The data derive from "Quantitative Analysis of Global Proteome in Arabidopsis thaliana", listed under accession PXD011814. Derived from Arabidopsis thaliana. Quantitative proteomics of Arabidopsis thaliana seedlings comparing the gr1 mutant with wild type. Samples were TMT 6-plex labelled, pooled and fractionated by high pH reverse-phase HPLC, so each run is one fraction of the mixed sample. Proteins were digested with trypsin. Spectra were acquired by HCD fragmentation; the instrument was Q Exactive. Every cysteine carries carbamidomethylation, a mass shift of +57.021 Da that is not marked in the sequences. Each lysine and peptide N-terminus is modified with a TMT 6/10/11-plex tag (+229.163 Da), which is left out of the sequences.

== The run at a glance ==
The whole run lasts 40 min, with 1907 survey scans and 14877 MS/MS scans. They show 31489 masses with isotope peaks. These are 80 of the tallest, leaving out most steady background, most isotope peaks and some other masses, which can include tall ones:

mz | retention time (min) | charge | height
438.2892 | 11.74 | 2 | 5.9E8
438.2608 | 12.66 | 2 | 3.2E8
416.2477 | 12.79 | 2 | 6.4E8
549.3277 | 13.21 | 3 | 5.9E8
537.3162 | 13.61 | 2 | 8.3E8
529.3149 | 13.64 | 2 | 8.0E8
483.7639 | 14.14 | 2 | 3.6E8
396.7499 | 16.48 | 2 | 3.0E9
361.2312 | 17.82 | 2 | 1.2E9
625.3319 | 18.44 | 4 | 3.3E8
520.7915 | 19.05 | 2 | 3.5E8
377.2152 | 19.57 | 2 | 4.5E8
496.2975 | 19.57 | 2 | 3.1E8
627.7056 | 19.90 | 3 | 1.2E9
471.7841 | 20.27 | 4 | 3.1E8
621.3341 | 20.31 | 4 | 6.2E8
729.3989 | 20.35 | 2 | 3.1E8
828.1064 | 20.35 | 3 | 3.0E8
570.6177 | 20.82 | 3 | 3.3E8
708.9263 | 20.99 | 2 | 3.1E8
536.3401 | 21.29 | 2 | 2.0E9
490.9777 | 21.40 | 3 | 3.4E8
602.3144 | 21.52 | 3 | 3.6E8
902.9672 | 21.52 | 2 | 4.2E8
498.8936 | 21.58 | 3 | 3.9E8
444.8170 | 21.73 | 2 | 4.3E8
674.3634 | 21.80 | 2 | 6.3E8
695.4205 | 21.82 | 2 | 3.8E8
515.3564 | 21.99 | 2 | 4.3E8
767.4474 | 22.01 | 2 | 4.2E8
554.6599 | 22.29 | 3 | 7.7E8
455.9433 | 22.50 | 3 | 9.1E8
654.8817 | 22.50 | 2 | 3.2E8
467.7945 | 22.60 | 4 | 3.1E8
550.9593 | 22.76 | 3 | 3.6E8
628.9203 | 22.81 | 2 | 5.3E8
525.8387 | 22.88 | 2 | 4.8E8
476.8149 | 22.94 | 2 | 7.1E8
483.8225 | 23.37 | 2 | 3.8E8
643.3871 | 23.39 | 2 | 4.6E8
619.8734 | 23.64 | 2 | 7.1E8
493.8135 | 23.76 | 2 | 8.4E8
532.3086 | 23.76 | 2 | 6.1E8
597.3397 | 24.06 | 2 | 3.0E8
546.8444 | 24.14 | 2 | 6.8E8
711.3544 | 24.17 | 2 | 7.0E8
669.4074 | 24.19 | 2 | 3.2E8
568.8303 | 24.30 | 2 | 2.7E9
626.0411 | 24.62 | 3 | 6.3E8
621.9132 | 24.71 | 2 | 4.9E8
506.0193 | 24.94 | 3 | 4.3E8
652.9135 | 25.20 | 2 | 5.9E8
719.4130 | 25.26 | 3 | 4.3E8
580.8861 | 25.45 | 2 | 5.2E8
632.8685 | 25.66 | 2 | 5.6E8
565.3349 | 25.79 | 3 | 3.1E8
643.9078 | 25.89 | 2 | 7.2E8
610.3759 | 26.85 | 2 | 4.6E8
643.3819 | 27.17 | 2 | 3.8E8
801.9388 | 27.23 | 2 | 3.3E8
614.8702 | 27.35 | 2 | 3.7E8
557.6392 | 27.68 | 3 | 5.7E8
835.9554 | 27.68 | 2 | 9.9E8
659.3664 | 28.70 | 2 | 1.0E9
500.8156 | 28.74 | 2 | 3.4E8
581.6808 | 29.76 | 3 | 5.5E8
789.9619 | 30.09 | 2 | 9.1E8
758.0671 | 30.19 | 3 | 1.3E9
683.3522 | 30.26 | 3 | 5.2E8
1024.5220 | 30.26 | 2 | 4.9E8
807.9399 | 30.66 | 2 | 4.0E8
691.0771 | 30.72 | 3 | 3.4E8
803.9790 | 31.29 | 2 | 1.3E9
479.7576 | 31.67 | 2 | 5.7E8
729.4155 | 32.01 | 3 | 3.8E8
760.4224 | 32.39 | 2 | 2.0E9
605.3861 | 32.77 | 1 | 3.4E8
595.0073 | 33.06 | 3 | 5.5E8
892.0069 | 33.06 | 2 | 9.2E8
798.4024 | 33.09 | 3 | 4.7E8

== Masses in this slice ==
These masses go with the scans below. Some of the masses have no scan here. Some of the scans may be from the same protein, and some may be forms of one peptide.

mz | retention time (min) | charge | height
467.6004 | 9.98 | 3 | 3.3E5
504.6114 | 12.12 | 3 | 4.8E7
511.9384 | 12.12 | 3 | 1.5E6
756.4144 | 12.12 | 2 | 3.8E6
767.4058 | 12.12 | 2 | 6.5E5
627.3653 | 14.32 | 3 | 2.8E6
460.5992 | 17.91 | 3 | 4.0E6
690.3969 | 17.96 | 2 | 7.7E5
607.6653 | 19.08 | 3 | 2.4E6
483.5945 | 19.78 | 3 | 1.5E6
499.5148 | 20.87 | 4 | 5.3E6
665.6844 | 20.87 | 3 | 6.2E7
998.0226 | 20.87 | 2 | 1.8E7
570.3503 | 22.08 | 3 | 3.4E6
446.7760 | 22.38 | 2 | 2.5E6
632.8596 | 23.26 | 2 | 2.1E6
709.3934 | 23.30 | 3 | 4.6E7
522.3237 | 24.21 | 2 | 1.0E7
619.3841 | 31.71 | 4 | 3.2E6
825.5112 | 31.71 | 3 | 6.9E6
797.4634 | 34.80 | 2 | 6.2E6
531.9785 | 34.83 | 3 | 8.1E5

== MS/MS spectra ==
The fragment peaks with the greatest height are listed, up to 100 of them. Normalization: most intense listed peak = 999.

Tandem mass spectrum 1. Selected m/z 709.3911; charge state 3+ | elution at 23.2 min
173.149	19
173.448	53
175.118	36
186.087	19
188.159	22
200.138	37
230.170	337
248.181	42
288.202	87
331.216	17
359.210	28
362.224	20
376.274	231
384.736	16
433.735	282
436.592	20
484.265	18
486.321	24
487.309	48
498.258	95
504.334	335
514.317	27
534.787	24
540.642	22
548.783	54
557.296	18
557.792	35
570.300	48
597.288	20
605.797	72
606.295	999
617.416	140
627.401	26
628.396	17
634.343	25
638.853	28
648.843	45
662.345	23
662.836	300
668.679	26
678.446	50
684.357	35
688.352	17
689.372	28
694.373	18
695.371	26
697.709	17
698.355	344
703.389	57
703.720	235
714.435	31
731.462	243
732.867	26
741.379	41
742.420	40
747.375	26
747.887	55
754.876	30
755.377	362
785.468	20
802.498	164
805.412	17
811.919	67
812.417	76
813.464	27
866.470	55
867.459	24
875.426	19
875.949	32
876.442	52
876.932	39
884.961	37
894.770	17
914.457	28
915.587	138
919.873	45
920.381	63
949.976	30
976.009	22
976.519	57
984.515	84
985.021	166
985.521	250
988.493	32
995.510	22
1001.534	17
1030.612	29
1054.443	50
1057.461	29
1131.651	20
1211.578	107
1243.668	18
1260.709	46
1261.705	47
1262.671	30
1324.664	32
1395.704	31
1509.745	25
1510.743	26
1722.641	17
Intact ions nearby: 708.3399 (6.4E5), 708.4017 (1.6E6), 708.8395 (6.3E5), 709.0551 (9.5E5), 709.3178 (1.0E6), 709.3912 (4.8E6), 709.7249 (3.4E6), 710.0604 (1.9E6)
Top hit: no reliable match

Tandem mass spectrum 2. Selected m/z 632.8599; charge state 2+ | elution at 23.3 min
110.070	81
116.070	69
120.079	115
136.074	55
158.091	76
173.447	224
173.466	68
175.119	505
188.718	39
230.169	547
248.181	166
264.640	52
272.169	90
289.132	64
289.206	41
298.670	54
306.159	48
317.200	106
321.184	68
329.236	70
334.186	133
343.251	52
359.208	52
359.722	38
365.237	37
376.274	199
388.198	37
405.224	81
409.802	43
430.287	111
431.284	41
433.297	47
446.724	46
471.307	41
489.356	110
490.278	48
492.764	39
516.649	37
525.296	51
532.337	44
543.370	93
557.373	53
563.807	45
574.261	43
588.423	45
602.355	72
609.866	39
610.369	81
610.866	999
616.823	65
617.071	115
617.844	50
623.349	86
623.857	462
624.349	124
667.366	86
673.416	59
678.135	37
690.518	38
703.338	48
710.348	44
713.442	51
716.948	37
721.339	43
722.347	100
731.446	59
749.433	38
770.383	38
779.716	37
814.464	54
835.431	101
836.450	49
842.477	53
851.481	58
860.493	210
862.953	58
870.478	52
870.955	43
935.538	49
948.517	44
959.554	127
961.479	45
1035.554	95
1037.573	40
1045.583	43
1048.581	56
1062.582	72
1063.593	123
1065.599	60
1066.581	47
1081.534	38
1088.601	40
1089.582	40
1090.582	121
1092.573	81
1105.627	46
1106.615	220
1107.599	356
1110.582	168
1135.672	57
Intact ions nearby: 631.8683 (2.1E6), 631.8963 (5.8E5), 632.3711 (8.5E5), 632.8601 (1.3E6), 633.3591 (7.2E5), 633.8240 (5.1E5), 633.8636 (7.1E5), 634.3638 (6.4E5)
Top hit: SIISTEVMR (prob. 99%)
Explained peaks: 158.091 is y1-NH3, 175.119 is y1, 230.169 is tag ion, 289.132 is y2-NH3, 289.206 is a1, 306.159 is y2, 317.200 is b1, 388.198 is y3-NH3, 405.224 is y3, 430.287 is b2, 543.370 is b3, 623.857 is precursor-H2O^2, 624.349 is precursor-NH3^2, 713.442 is b5-H2O, 722.347 is y6, 731.446 is b5, 835.431 is y7, 842.477 is b6-H2O, 860.493 is b6, 948.517 is y8, 959.554 is b7, 1090.582 is b8

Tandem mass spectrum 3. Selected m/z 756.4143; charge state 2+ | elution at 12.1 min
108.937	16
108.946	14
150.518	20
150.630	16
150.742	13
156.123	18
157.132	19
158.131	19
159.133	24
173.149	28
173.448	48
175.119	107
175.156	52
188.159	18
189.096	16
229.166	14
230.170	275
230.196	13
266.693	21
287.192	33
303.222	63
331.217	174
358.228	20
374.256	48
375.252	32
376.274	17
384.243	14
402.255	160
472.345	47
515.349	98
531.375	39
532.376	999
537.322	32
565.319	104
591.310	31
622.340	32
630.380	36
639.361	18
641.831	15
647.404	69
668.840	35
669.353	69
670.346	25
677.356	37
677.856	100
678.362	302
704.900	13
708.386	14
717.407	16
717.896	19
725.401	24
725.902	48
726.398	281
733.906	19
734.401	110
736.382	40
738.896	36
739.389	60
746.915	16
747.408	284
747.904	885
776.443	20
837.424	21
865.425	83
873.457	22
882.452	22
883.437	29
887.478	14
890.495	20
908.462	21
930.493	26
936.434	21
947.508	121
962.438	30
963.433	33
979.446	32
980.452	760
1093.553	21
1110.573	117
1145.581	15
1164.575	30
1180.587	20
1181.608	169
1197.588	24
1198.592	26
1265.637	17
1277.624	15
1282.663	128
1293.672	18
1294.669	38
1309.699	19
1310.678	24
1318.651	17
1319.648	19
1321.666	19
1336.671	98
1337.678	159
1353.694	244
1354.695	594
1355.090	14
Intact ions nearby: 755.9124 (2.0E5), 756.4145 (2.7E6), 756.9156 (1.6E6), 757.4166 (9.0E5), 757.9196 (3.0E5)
Top hit: TAYGNEDKR (prob. 99%)
Explained peaks: 175.119 is y1, 230.170 is tag ion, 303.222 is a1, 331.217 is b1, 374.256 is a2, 384.243 is b2-H2O, 402.255 is b2, 515.349 is y2-NH3, 532.376 is y2, 537.322 is a3, 565.319 is b3, 591.310 is y8^2, 622.340 is b4, 630.380 is y3-NH3, 647.404 is y3, 669.353 is b8^2, 708.386 is a5, 736.382 is b5, 747.408 is precursor-H2O^2, 747.904 is precursor-NH3^2, 776.443 is y4, 837.424 is a6, 865.425 is b6, 873.457 is y5-NH3, 890.495 is y5, 947.508 is y6, 962.438 is b7-H2O, 963.433 is b7-NH3, 980.452 is b7, 1093.553 is y7-NH3, 1110.573 is y7, 1164.575 is y8-NH3, 1181.608 is y8

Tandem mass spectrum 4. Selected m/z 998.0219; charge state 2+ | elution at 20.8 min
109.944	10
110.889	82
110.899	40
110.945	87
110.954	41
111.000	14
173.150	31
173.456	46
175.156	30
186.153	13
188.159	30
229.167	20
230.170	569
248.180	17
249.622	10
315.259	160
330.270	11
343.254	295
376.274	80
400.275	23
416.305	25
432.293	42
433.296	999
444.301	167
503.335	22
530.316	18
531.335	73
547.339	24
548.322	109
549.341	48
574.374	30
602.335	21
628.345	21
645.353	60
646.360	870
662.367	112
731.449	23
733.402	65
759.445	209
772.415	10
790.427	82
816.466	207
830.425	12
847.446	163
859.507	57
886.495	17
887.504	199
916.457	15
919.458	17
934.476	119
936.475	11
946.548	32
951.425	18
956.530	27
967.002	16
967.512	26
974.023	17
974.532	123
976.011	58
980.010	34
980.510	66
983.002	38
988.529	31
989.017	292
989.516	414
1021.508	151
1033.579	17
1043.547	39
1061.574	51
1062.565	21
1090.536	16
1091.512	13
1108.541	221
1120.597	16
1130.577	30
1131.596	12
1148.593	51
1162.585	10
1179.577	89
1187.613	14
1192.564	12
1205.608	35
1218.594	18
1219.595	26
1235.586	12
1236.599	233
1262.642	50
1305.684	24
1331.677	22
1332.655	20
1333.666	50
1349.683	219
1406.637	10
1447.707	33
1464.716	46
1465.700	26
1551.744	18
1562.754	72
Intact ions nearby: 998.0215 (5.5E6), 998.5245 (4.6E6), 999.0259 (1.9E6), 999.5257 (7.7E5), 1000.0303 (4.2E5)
Top hit: LTSDLGASSSGGANN[Deamidated]GK (prob. 99%)
Explained peaks: 230.170 is tag ion, 315.259 is a1, 343.254 is b1, 376.274 is y1, 416.305 is a2, 433.296 is y2, 444.301 is b2, 503.335 is a3, 530.316 is y3-H2O, 531.335 is b3, 548.322 is y3, 628.345 is b4-H2O, 646.360 is b4, 662.367 is y4, 731.449 is a5, 733.402 is y5, 759.445 is b5, 790.427 is y6, 816.466 is b6, 830.425 is y7-NH3, 847.446 is y7, 859.507 is a7, 887.504 is b7, 916.457 is y8-H2O, 934.476 is y8, 956.530 is b8-H2O, 974.532 is b8, 989.017 is precursor-H2O^2, 989.516 is precursor-NH3^2, 1021.508 is y9, 1043.547 is b9-H2O, 1061.574 is b9, 1090.536 is y10-H2O, 1091.512 is y10-NH3, 1108.541 is y10, 1120.597 is a10, 1130.577 is b10-H2O, 1148.593 is b10, 1179.577 is y11, 1187.613 is b11-H2O, 1205.608 is b11, 1218.594 is y12-H2O, 1219.595 is y12-H2O 13C, 1236.599 is y12, 1262.642 is b12, 1305.684 is a13, 1331.677 is y13-H2O, 1332.655 is y13-NH3, 1333.666 is b13, 1349.683 is y13, 1447.707 is b14, 1464.716 is y14, 1551.744 is y15, 1562.754 is b15

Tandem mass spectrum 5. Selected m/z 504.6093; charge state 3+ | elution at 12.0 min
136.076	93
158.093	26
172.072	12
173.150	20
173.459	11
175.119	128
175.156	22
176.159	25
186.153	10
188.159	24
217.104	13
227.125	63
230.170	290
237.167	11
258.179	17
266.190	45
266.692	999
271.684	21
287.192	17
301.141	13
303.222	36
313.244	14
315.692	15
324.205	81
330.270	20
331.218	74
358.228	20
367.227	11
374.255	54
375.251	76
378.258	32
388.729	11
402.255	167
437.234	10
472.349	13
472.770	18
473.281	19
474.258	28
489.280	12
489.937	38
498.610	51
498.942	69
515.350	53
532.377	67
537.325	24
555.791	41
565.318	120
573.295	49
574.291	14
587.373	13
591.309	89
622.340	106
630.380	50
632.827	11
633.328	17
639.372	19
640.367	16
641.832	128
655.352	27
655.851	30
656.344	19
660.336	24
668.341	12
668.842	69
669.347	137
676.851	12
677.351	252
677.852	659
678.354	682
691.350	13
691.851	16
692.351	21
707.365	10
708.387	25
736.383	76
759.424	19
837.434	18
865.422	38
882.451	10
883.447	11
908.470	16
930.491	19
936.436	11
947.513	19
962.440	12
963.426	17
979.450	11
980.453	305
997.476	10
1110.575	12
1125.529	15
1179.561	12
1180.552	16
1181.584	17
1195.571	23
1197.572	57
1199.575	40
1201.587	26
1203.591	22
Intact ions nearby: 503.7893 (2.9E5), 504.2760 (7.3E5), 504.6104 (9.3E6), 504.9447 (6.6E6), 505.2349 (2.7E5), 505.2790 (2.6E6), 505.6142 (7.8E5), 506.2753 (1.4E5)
Same neutral mass as scan 3, in a different charge state and at about the same time. Recurring here: scan 3's b5, b6, b7, y1, y2, y6, y7 and y8^2.
Top hit: TAYGNEDKR (prob. 99%)
Explained peaks: 136.076 is imm. Y, 158.093 is y1-NH3, 172.072 is GN internal, 175.119 is y1, 230.170 is tag ion, 258.179 is y2-NH3^2, 266.692 is y2^2, 303.222 is a1, 315.692 is y3-NH3^2, 324.205 is y3^2, 331.218 is b1, 388.729 is y4^2, 402.255 is b2, 437.234 is y5-NH3^2, 474.258 is y6^2, 498.610 is precursor-H2O^3, 498.942 is precursor-NH3^3, 515.350 is y2-NH3, 532.377 is y2, 537.325 is a3, 555.791 is y7^2, 565.318 is b3, 591.309 is y8^2, 622.340 is b4, 630.380 is y3-NH3, 708.387 is a5, 736.383 is b5, 759.424 is y4-NH3, 837.434 is a6, 865.422 is b6, 930.491 is y6-NH3, 947.513 is y6, 962.440 is b7-H2O, 963.426 is b7-NH3, 980.453 is b7, 1110.575 is y7

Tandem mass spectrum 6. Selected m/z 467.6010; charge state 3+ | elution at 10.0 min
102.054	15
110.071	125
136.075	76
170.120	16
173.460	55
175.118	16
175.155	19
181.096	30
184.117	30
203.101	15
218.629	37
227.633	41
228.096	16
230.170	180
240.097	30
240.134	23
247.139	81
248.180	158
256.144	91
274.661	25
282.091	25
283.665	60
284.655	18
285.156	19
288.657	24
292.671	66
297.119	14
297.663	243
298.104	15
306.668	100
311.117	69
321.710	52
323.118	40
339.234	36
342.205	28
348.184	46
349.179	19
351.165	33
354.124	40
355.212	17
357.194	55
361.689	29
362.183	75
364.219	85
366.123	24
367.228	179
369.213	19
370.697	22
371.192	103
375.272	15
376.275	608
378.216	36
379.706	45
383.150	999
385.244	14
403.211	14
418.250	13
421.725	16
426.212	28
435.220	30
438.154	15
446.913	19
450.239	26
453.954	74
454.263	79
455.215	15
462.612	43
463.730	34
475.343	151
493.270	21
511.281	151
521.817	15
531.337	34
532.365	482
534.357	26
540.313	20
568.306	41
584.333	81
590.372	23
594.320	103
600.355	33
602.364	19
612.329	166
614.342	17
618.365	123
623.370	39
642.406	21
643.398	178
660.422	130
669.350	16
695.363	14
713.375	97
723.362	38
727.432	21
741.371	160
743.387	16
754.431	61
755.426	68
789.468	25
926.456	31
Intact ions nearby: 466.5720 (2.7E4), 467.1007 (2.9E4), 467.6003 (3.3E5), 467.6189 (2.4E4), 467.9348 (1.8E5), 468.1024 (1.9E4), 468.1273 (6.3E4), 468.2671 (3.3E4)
Top hit: HSGTEQGVK (prob. 99%)
Explained peaks: 102.054 is imm. E, 110.071 is imm. H, 184.117 is b1^2, 218.629 is b2-H2O^2, 227.633 is b2^2, 230.170 is tag ion, 247.139 is b3-H2O^2, 256.144 is b3^2, 285.156 is QGV internal, 297.663 is b4-H2O^2, 306.668 is b4^2, 339.234 is a1, 362.183 is b5-H2O^2, 367.228 is b1, 371.192 is b5^2, 376.275 is y1, 426.212 is b6-H2O^2, 435.220 is b6^2, 454.263 is b2, 455.215 is b7-NH3^2, 463.730 is b7^2, 475.343 is y2, 493.270 is b3-H2O, 511.281 is b3, 532.365 is y3, 584.333 is a4, 594.320 is b4-H2O, 612.329 is b4, 643.398 is y4-NH3, 660.422 is y4, 713.375 is a5, 723.362 is b5-H2O, 741.371 is b5, 789.468 is y5, 926.456 is b7

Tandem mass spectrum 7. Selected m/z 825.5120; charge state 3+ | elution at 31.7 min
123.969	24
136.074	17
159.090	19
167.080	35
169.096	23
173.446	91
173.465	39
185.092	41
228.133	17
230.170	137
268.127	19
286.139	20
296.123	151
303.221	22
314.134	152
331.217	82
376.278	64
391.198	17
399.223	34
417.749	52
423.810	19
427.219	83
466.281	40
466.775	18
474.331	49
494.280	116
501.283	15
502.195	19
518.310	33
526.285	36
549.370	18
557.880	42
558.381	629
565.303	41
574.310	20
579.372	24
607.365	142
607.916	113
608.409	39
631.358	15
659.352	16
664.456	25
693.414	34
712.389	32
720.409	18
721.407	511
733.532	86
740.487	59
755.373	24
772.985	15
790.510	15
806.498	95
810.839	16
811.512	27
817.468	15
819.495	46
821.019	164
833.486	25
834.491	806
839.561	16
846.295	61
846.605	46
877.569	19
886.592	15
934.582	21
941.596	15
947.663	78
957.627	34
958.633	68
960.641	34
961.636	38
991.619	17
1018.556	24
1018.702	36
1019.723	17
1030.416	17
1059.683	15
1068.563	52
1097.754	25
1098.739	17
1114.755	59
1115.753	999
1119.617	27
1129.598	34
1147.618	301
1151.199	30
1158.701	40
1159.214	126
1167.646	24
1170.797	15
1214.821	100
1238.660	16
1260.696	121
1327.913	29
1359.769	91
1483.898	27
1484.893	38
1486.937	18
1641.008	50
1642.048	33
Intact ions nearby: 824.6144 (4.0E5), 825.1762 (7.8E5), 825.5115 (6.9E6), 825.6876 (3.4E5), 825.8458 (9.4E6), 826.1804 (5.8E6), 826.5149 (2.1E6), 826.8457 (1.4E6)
Top hit: TYLNLPSEIVPATLKK (prob. 99%)
Explained peaks: 136.074 is imm. Y, 167.080 is PS-H2O internal, 169.096 is PA internal, 185.092 is PS internal, 228.133 is LN internal, 230.170 is tag ion, 296.123 is PSE-H2O internal, 303.221 is a1, 314.134 is PSE internal, 331.217 is b1, 376.278 is y1, 391.198 is YLN internal, 423.810 is y3^2, 427.219 is LPSE internal, 466.281 is a2, 474.331 is y4^2, 494.280 is b2, 526.285 is PSEIV internal, 549.370 is y6-H2O^2, 558.381 is y6^2, 579.372 is a3, 607.365 is b3, 607.916 is y7^2, 664.456 is y8^2, 693.414 is a4, 721.407 is b4, 733.532 is y2, 740.487 is PATLK internal, 806.498 is a5, 817.468 is b5-NH3, 821.019 is y11^2, 834.491 is b5, 877.569 is y12^2, 934.582 is y13^2, 947.663 is y4, 1018.702 is y5, 1115.753 is y6, 1119.617 is a8, 1129.598 is b8-H2O, 1147.618 is b8, 1214.821 is y7, 1260.696 is b9, 1327.913 is y8, 1359.769 is b10

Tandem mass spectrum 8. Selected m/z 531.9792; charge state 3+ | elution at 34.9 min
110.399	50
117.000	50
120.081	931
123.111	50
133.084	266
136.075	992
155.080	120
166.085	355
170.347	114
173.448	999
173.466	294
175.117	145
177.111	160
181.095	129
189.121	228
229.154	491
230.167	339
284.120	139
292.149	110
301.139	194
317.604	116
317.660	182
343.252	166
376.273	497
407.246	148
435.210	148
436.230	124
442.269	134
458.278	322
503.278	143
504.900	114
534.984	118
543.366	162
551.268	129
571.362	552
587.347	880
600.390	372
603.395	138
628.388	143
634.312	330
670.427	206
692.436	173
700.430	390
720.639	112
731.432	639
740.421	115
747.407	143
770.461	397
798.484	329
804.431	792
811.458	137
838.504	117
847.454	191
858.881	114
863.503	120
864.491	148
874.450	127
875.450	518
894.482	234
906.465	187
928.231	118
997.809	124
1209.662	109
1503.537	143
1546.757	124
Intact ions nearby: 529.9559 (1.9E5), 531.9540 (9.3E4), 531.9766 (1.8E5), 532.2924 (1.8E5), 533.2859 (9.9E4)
Top hit: IISGMYLGEILR (prob. 99%)
Explained peaks: 136.075 is imm. Y, 175.117 is y1, 230.167 is tag ion, 343.252 is b1, 543.366 is b3, 587.347 is y5, 600.390 is b4, 700.430 is y6, 731.432 is b5, 863.503 is y7, 894.482 is b6

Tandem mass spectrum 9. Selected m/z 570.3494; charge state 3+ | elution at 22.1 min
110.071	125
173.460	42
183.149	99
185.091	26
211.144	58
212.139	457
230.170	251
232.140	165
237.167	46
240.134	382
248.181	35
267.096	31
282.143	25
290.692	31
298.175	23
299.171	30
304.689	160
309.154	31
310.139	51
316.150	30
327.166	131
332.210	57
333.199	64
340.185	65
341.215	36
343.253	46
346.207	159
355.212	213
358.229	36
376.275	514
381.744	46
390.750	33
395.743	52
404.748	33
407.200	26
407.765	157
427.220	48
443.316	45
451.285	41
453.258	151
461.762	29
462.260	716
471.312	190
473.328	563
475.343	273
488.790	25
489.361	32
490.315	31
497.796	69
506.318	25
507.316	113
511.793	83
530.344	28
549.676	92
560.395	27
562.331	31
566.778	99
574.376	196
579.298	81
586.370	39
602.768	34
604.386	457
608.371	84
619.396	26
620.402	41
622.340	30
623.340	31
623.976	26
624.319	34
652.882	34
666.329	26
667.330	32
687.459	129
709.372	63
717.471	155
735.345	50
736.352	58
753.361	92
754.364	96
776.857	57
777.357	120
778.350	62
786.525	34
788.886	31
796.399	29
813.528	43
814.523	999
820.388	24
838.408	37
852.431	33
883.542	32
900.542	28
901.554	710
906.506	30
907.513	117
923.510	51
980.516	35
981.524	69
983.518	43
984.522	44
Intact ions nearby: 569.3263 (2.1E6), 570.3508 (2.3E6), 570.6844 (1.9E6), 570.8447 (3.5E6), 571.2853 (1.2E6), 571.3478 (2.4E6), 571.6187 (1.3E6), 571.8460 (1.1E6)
Top hit: AGIHTVDVLTPK (prob. 99%)
Explained peaks: 110.071 is imm. H, 230.170 is tag ion, 237.167 is y2^2, 304.689 is b4^2, 316.150 is TVD internal, 346.207 is b5-H2O^2, 355.212 is b5^2, 358.229 is b2, 376.275 is y1, 395.743 is b6-H2O^2, 404.748 is b6^2, 443.316 is a3, 451.285 is y6^2, 453.258 is b7-H2O^2, 462.260 is b7^2, 471.312 is b3, 473.328 is y2, 511.793 is b8^2, 574.376 is y3, 608.371 is b4, 687.459 is y4, 786.525 is y5, 883.542 is y6-H2O, 901.554 is y6, 923.510 is b7

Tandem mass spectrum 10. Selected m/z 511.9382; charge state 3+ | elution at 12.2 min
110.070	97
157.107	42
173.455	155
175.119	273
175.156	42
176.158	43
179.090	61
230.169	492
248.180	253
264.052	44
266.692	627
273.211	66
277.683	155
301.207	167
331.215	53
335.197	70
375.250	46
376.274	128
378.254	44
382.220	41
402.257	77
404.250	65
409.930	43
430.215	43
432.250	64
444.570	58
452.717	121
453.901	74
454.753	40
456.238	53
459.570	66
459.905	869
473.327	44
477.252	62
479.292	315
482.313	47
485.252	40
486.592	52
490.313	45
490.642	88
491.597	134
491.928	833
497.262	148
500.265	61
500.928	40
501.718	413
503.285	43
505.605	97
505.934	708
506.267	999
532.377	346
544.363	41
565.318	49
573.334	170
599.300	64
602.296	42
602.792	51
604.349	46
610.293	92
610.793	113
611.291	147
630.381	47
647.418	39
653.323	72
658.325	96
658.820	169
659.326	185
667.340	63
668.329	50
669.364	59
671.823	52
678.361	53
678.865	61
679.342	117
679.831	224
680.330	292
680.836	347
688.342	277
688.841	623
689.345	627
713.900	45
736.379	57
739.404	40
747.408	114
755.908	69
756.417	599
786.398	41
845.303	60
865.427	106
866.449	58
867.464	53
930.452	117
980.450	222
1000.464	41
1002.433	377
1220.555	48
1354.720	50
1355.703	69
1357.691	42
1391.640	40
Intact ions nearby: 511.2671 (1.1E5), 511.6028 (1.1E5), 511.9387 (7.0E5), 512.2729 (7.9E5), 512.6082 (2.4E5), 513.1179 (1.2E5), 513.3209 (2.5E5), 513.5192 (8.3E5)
Relative to scan 3, the neutral mass is about 21.98 Da heavier. Shared peaks include scan 3's b1, b2, b3, b5, b6, y1 and y2. Moved by the same mass, divided by the ion's charge: scan 3's b7 to 1002.433, y8^2 to 602.296.
Top hit: TAYGNEDKR and a sodium ion in place of a proton (+21.982 Da), position not fixed by the fragments (prob. 90%)
Explained peaks: 157.107 is y1-H2O, 175.119 is y1, 230.169 is tag ion, 266.692 is y2^2, 331.215 is b1, 335.197 is y3^2, 402.257 is b2, 485.252 is y6^2, 505.934 is precursor-H2O^3, 506.267 is precursor-NH3^3, 532.377 is y2, 565.318 is b3, 602.296 is y8^2, 736.379 is b5, 865.427 is b6, 1002.433 is b7

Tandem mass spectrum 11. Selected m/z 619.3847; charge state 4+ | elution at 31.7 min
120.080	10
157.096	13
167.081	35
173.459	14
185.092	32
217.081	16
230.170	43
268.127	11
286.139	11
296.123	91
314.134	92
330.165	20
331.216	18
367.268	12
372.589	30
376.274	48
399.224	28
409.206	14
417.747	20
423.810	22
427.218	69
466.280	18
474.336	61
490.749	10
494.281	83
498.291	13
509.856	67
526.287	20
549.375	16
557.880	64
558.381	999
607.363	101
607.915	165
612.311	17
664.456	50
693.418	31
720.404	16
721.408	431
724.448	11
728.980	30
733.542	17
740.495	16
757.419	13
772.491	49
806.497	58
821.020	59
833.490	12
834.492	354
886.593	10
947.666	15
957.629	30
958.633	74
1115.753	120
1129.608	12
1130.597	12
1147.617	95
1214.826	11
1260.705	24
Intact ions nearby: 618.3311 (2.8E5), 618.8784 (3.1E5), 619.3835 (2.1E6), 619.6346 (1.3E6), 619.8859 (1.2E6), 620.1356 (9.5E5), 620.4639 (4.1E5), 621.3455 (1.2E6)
The same neutral mass as scan 7, at another charge and at about the same time. Shared peaks include scan 7's y4, y4^2, y6, y6^2, y7, y7^2, y8^2 and y11^2.
Top hit: TYLNLPSEIVPATLKK (prob. 99%)
Explained peaks: 157.096 is PS-CO internal, 167.081 is PS-H2O internal, 185.092 is PS internal, 217.081 is SE internal, 230.170 is tag ion, 296.123 is PSE-H2O internal, 314.134 is PSE internal, 330.165 is SEI internal, 331.216 is b1, 367.268 is y2^2, 372.589 is y6^3, 376.274 is y1, 423.810 is y3^2, 427.218 is LPSE internal, 466.280 is a2, 474.336 is y4^2, 494.281 is b2, 509.856 is y5^2, 526.287 is PSEIV internal, 549.375 is y6-H2O^2, 558.381 is y6^2, 607.363 is b3, 607.915 is y7^2, 664.456 is y8^2, 721.408 is b4, 728.980 is y9^2, 733.542 is y2, 772.491 is y10^2, 806.497 is a5, 821.020 is y11^2, 834.492 is b5, 947.666 is y4, 1115.753 is y6, 1129.608 is b8-H2O, 1130.597 is b8-NH3, 1147.617 is b8, 1214.826 is y7, 1260.705 is b9

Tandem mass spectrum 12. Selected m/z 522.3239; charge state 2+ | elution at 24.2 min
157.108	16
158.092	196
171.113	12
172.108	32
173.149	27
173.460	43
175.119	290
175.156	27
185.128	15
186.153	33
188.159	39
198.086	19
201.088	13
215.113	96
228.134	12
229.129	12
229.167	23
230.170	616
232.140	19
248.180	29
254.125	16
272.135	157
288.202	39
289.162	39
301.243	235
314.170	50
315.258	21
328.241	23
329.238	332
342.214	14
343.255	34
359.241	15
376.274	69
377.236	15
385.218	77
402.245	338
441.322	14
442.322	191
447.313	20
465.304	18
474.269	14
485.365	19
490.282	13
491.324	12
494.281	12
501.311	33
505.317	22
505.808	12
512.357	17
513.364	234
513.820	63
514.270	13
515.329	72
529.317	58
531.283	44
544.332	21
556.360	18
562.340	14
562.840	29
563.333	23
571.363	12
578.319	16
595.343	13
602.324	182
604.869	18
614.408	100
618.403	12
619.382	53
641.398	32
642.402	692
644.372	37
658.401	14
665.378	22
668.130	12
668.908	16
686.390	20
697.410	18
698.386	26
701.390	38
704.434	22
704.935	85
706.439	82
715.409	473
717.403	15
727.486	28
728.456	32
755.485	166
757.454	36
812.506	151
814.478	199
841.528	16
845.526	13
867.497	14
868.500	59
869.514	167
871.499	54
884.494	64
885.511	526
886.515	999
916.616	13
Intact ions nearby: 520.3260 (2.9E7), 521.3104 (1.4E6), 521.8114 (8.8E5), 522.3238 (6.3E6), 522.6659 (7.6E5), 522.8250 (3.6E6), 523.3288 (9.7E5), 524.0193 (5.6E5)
Top hit: VLAELGGR (prob. 99%)
Explained peaks: 157.108 is y1-H2O, 158.092 is y1-NH3, 171.113 is LG internal, 175.119 is y1, 185.128 is LA internal, 201.088 is AE internal, 215.113 is y2-NH3, 228.134 is LGG internal, 230.170 is tag ion, 232.140 is y2, 272.135 is y3-NH3, 289.162 is y3, 301.243 is a1, 314.170 is LAE internal, 329.238 is b1, 385.218 is y4-NH3, 402.245 is y4, 442.322 is b2, 485.365 is a3, 513.364 is b3, 531.283 is y5, 602.324 is y6, 614.408 is a4, 642.402 is b4, 698.386 is y7-NH3, 715.409 is y7, 727.486 is a5, 755.485 is b5, 812.506 is b6

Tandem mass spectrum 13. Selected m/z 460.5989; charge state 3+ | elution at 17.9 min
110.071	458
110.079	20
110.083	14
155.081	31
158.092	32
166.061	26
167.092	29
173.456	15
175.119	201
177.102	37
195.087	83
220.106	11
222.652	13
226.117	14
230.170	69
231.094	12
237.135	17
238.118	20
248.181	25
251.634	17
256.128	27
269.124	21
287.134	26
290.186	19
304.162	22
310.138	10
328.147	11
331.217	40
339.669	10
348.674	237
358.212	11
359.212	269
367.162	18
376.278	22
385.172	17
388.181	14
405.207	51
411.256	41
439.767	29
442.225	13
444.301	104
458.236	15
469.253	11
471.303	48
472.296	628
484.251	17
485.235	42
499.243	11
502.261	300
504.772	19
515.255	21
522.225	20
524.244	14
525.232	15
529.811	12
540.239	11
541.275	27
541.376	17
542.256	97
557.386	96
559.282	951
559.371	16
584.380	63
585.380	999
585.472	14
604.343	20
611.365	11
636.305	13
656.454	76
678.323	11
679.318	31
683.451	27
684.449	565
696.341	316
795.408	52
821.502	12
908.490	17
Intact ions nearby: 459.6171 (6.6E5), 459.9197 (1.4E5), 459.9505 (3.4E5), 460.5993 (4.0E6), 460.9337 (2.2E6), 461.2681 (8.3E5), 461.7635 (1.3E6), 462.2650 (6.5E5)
Top hit: EILVHGPTER (prob. 99%)
Explained peaks: 110.071 is imm. H, 155.081 is GP internal, 158.092 is y1-NH3, 167.092 is HG-CO internal, 175.119 is y1, 195.087 is HG internal, 230.170 is tag ion, 237.135 is VH internal, 238.118 is GPT-H2O internal, 251.634 is y4^2, 256.128 is GPT internal, 287.134 is y2-NH3, 304.162 is y2, 310.138 is PTE-H2O internal, 328.147 is PTE internal, 331.217 is a1, 339.669 is y6-H2O^2, 348.674 is y6^2, 359.212 is b1, 385.172 is GPTE internal, 388.181 is y3-NH3, 405.207 is y3, 411.256 is b5^2, 439.767 is b6^2, 444.301 is a2, 472.296 is b2, 484.251 is y4-H2O, 485.235 is y4-NH3, 502.261 is y4, 529.811 is b8-H2O^2, 541.275 is y5-H2O, 542.256 is y5-NH3, 557.386 is a3, 559.282 is y5, 585.380 is b3, 656.454 is a4, 678.323 is y6-H2O, 679.318 is y6-NH3, 684.449 is b4, 696.341 is y6, 795.408 is y7, 821.502 is b5, 908.490 is y8

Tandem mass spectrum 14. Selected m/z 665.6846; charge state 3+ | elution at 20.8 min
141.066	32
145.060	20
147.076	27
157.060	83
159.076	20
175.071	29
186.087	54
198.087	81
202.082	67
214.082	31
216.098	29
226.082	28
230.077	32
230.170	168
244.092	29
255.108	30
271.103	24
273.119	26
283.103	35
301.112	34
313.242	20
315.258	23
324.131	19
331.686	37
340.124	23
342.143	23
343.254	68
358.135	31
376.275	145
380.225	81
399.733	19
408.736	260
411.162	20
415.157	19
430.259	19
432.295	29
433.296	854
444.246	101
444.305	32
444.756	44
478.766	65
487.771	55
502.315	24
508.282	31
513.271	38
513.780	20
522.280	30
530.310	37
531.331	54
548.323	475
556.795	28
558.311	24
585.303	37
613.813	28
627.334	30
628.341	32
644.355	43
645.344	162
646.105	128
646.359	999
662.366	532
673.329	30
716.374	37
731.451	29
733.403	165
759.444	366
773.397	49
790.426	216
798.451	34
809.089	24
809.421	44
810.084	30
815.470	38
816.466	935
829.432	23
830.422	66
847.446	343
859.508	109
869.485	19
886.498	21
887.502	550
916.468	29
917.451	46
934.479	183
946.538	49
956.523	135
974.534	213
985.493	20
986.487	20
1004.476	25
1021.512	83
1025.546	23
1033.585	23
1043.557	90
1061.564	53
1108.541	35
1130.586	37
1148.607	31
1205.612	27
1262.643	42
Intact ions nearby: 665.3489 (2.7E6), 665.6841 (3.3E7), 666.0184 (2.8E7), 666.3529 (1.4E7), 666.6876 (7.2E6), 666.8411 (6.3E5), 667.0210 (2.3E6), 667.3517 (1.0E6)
The same neutral mass as scan 4, at another charge and at about the same time. Shared peaks include scan 4's y3, y4, y5, y6, y7, y8, y9 and y10.
Top hit: LTSDLGASSSGGANN[Deamidated]GK (prob. 99%)
Explained peaks: 141.066 is AS-H2O internal, 145.060 is SG internal, 147.076 is SS-CO internal, 157.060 is SS-H2O internal, 159.076 is AS internal, 175.071 is SS internal, 186.087 is AN internal, 198.087 is GAS-H2O internal, 202.082 is SGG internal, 216.098 is GAS internal, 230.077 is NN[Deamidated] internal, 230.170 is tag ion, 273.119 is SGGA internal, 301.112 is ANN[Deamidated] internal, 315.258 is a1, 331.686 is y4^2, 343.254 is b1, 358.135 is GANN[Deamidated] internal, 376.275 is y1, 433.296 is y2, 444.305 is b2, 530.310 is y3-H2O, 531.331 is b3, 548.323 is y3, 644.355 is y4-H2O, 645.344 is y4-NH3, 646.359 is b4, 662.366 is y4, 716.374 is y5-NH3, 731.451 is a5, 733.403 is y5, 759.444 is b5, 773.397 is y6-NH3, 790.426 is y6, 798.451 is b6-H2O, 816.466 is b6, 830.422 is y7-NH3, 847.446 is y7, 859.508 is a7, 869.485 is b7-H2O, 887.502 is b7, 916.468 is y8-H2O, 917.451 is y8-NH3, 934.479 is y8, 946.538 is a8, 956.523 is b8-H2O, 974.534 is b8, 1004.476 is y9-NH3, 1021.512 is y9, 1043.557 is b9-H2O, 1061.564 is b9, 1108.541 is y10, 1130.586 is b10-H2O, 1148.607 is b10, 1205.612 is b11, 1262.643 is b12

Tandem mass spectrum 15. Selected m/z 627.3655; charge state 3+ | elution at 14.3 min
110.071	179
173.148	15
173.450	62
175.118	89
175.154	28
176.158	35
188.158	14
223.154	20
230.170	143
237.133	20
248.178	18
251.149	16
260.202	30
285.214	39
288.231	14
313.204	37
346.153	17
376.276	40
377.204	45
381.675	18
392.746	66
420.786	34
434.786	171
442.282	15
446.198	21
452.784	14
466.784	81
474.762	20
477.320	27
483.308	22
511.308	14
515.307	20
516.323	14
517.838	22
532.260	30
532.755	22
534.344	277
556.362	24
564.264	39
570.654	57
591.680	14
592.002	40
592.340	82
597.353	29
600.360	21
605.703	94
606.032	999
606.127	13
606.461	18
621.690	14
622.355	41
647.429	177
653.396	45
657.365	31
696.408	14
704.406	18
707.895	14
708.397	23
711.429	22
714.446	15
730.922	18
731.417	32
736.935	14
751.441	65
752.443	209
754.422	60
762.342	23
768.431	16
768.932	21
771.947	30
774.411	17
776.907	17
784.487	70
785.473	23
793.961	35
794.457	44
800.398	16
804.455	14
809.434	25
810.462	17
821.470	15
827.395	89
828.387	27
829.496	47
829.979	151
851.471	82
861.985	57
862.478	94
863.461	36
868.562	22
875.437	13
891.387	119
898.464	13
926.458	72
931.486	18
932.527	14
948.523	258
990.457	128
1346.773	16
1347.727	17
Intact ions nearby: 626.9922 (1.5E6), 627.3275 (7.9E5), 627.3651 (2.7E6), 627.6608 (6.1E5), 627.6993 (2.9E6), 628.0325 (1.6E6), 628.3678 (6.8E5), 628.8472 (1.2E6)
Top hit: M[Oxidation]PTKPPPPSQAVR (prob. 99%)
Explained peaks: 175.118 is y1, 230.170 is tag ion, 377.204 is b1, 466.784 is b4^2, 474.762 is y9^2, 511.308 is b3-CH4SO, 515.307 is b5^2, 606.032 is precursor-CH4SO^3, 621.690 is precursor-NH3^3, 653.396 is y10^2, 657.365 is y6, 704.406 is b9^2, 752.443 is y12^2, 754.422 is y7, 768.431 is b10^2, 768.932 is b10^2 13C, 851.471 is y8, 868.562 is b4-CH4SO, 948.523 is y9

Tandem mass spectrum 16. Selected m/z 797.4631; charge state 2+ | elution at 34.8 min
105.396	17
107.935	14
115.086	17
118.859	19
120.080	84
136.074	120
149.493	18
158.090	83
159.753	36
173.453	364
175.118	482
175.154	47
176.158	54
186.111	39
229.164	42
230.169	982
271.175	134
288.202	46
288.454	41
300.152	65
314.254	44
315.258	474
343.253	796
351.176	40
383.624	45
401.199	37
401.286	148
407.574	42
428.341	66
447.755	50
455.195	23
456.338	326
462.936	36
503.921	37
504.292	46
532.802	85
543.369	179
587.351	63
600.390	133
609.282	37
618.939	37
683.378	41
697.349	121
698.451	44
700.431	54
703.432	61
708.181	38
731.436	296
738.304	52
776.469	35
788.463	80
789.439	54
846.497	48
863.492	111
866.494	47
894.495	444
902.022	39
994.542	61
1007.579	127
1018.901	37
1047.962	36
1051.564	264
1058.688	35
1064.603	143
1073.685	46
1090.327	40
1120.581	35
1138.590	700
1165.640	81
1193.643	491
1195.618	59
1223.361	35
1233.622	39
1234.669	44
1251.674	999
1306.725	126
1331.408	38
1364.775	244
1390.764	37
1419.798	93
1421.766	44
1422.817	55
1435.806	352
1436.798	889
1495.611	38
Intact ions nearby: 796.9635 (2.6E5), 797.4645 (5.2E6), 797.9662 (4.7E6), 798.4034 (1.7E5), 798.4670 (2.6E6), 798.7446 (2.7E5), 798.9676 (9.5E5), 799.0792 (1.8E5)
Same neutral mass as scan 8, in a different charge state and at about the same time. Shared peaks include that scan's b3, b4, b5, b6, y1, y5, y6 and y7.
Top hit: IISGMYLGEILR (prob. 99%)
Explained peaks: 136.074 is imm. Y, 158.090 is y1-NH3, 175.118 is y1, 230.169 is tag ion, 271.175 is y2-NH3, 288.202 is y2, 300.152 is LGE internal, 315.258 is a1, 343.253 is b1, 401.286 is y3, 428.341 is a2, 456.338 is b2, 543.369 is b3, 587.351 is y5, 600.390 is b4, 700.431 is y6, 703.432 is a5, 731.436 is b5, 788.463 is precursor-H2O^2, 863.492 is y7, 866.494 is a6, 894.495 is b6, 994.542 is y8, 1007.579 is b7, 1051.564 is y9, 1064.603 is b8, 1120.581 is y10-H2O, 1138.590 is y10, 1165.640 is a9, 1193.643 is b9, 1251.674 is y11, 1306.725 is b10, 1419.798 is b11

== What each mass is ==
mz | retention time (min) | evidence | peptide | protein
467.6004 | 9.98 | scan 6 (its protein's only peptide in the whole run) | HSGTEQGVK | hypothetical protein (A0A7G2ED76) (rests on one peptide)
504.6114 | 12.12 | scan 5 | TAYGNEDKR | RGGB
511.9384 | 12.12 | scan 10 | TAYGNEDKR with a sodium ion in place of a proton (+21.982 Da); the site is not settled | RGGB
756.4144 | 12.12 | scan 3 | TAYGNEDKR | RGGB
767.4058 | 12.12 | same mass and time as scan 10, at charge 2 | TAYGNEDKR, carrying a sodium ion in place of a proton (+21.982 Da) at an undetermined site | RGGB
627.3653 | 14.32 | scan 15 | M[Oxidation]PTKPPPPSQAVR | RGGB
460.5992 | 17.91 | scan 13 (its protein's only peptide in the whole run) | EILVHGPTER | DAPB2 (rests on one peptide)
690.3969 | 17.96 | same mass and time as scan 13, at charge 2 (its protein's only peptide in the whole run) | EILVHGPTER | DAPB2 (rests on one peptide)
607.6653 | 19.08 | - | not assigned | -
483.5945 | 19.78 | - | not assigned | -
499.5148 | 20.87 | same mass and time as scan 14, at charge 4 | LTSDLGASSSGGANN[Deamidated]GK | AVP1
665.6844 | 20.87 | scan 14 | LTSDLGASSSGGANN[Deamidated]GK | AVP1
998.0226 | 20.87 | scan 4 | LTSDLGASSSGGANN[Deamidated]GK | AVP1
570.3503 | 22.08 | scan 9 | AGIHTVDVLTPK | AVP1
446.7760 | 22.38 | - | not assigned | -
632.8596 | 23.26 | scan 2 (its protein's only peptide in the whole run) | SIISTEVMR | GCD1 (rests on one peptide)
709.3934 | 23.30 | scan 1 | not assigned | -
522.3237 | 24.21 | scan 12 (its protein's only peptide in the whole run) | VLAELGGR | SRP-54C (or a close relative) (rests on one peptide)
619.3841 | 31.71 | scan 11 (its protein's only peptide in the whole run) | TYLNLPSEIVPATLKK | RPS10B (rests on one peptide)
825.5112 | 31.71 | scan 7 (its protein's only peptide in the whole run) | TYLNLPSEIVPATLKK | RPS10B (rests on one peptide)
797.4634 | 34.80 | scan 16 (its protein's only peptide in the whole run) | IISGMYLGEILR | HXK1 (or a close relative) (rests on one peptide)
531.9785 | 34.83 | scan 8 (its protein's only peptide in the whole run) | IISGMYLGEILR | HXK1 (or a close relative) (rests on one peptide)

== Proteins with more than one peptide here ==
- Scans 3, 5, 10 and 15: 2 peptides of RGG repeats nuclear RNA binding protein B (RGGB, O23593). These scans cover residues 40-52 and 146-154 of its 360 residues.
- Scans 4, 9 and 14: 2 peptides of Pyrophosphate-energized vacuolar membrane proton pump 1 (AVP1, P31414). These scans cover residues 39-55 and 567-578 of its 770 residues.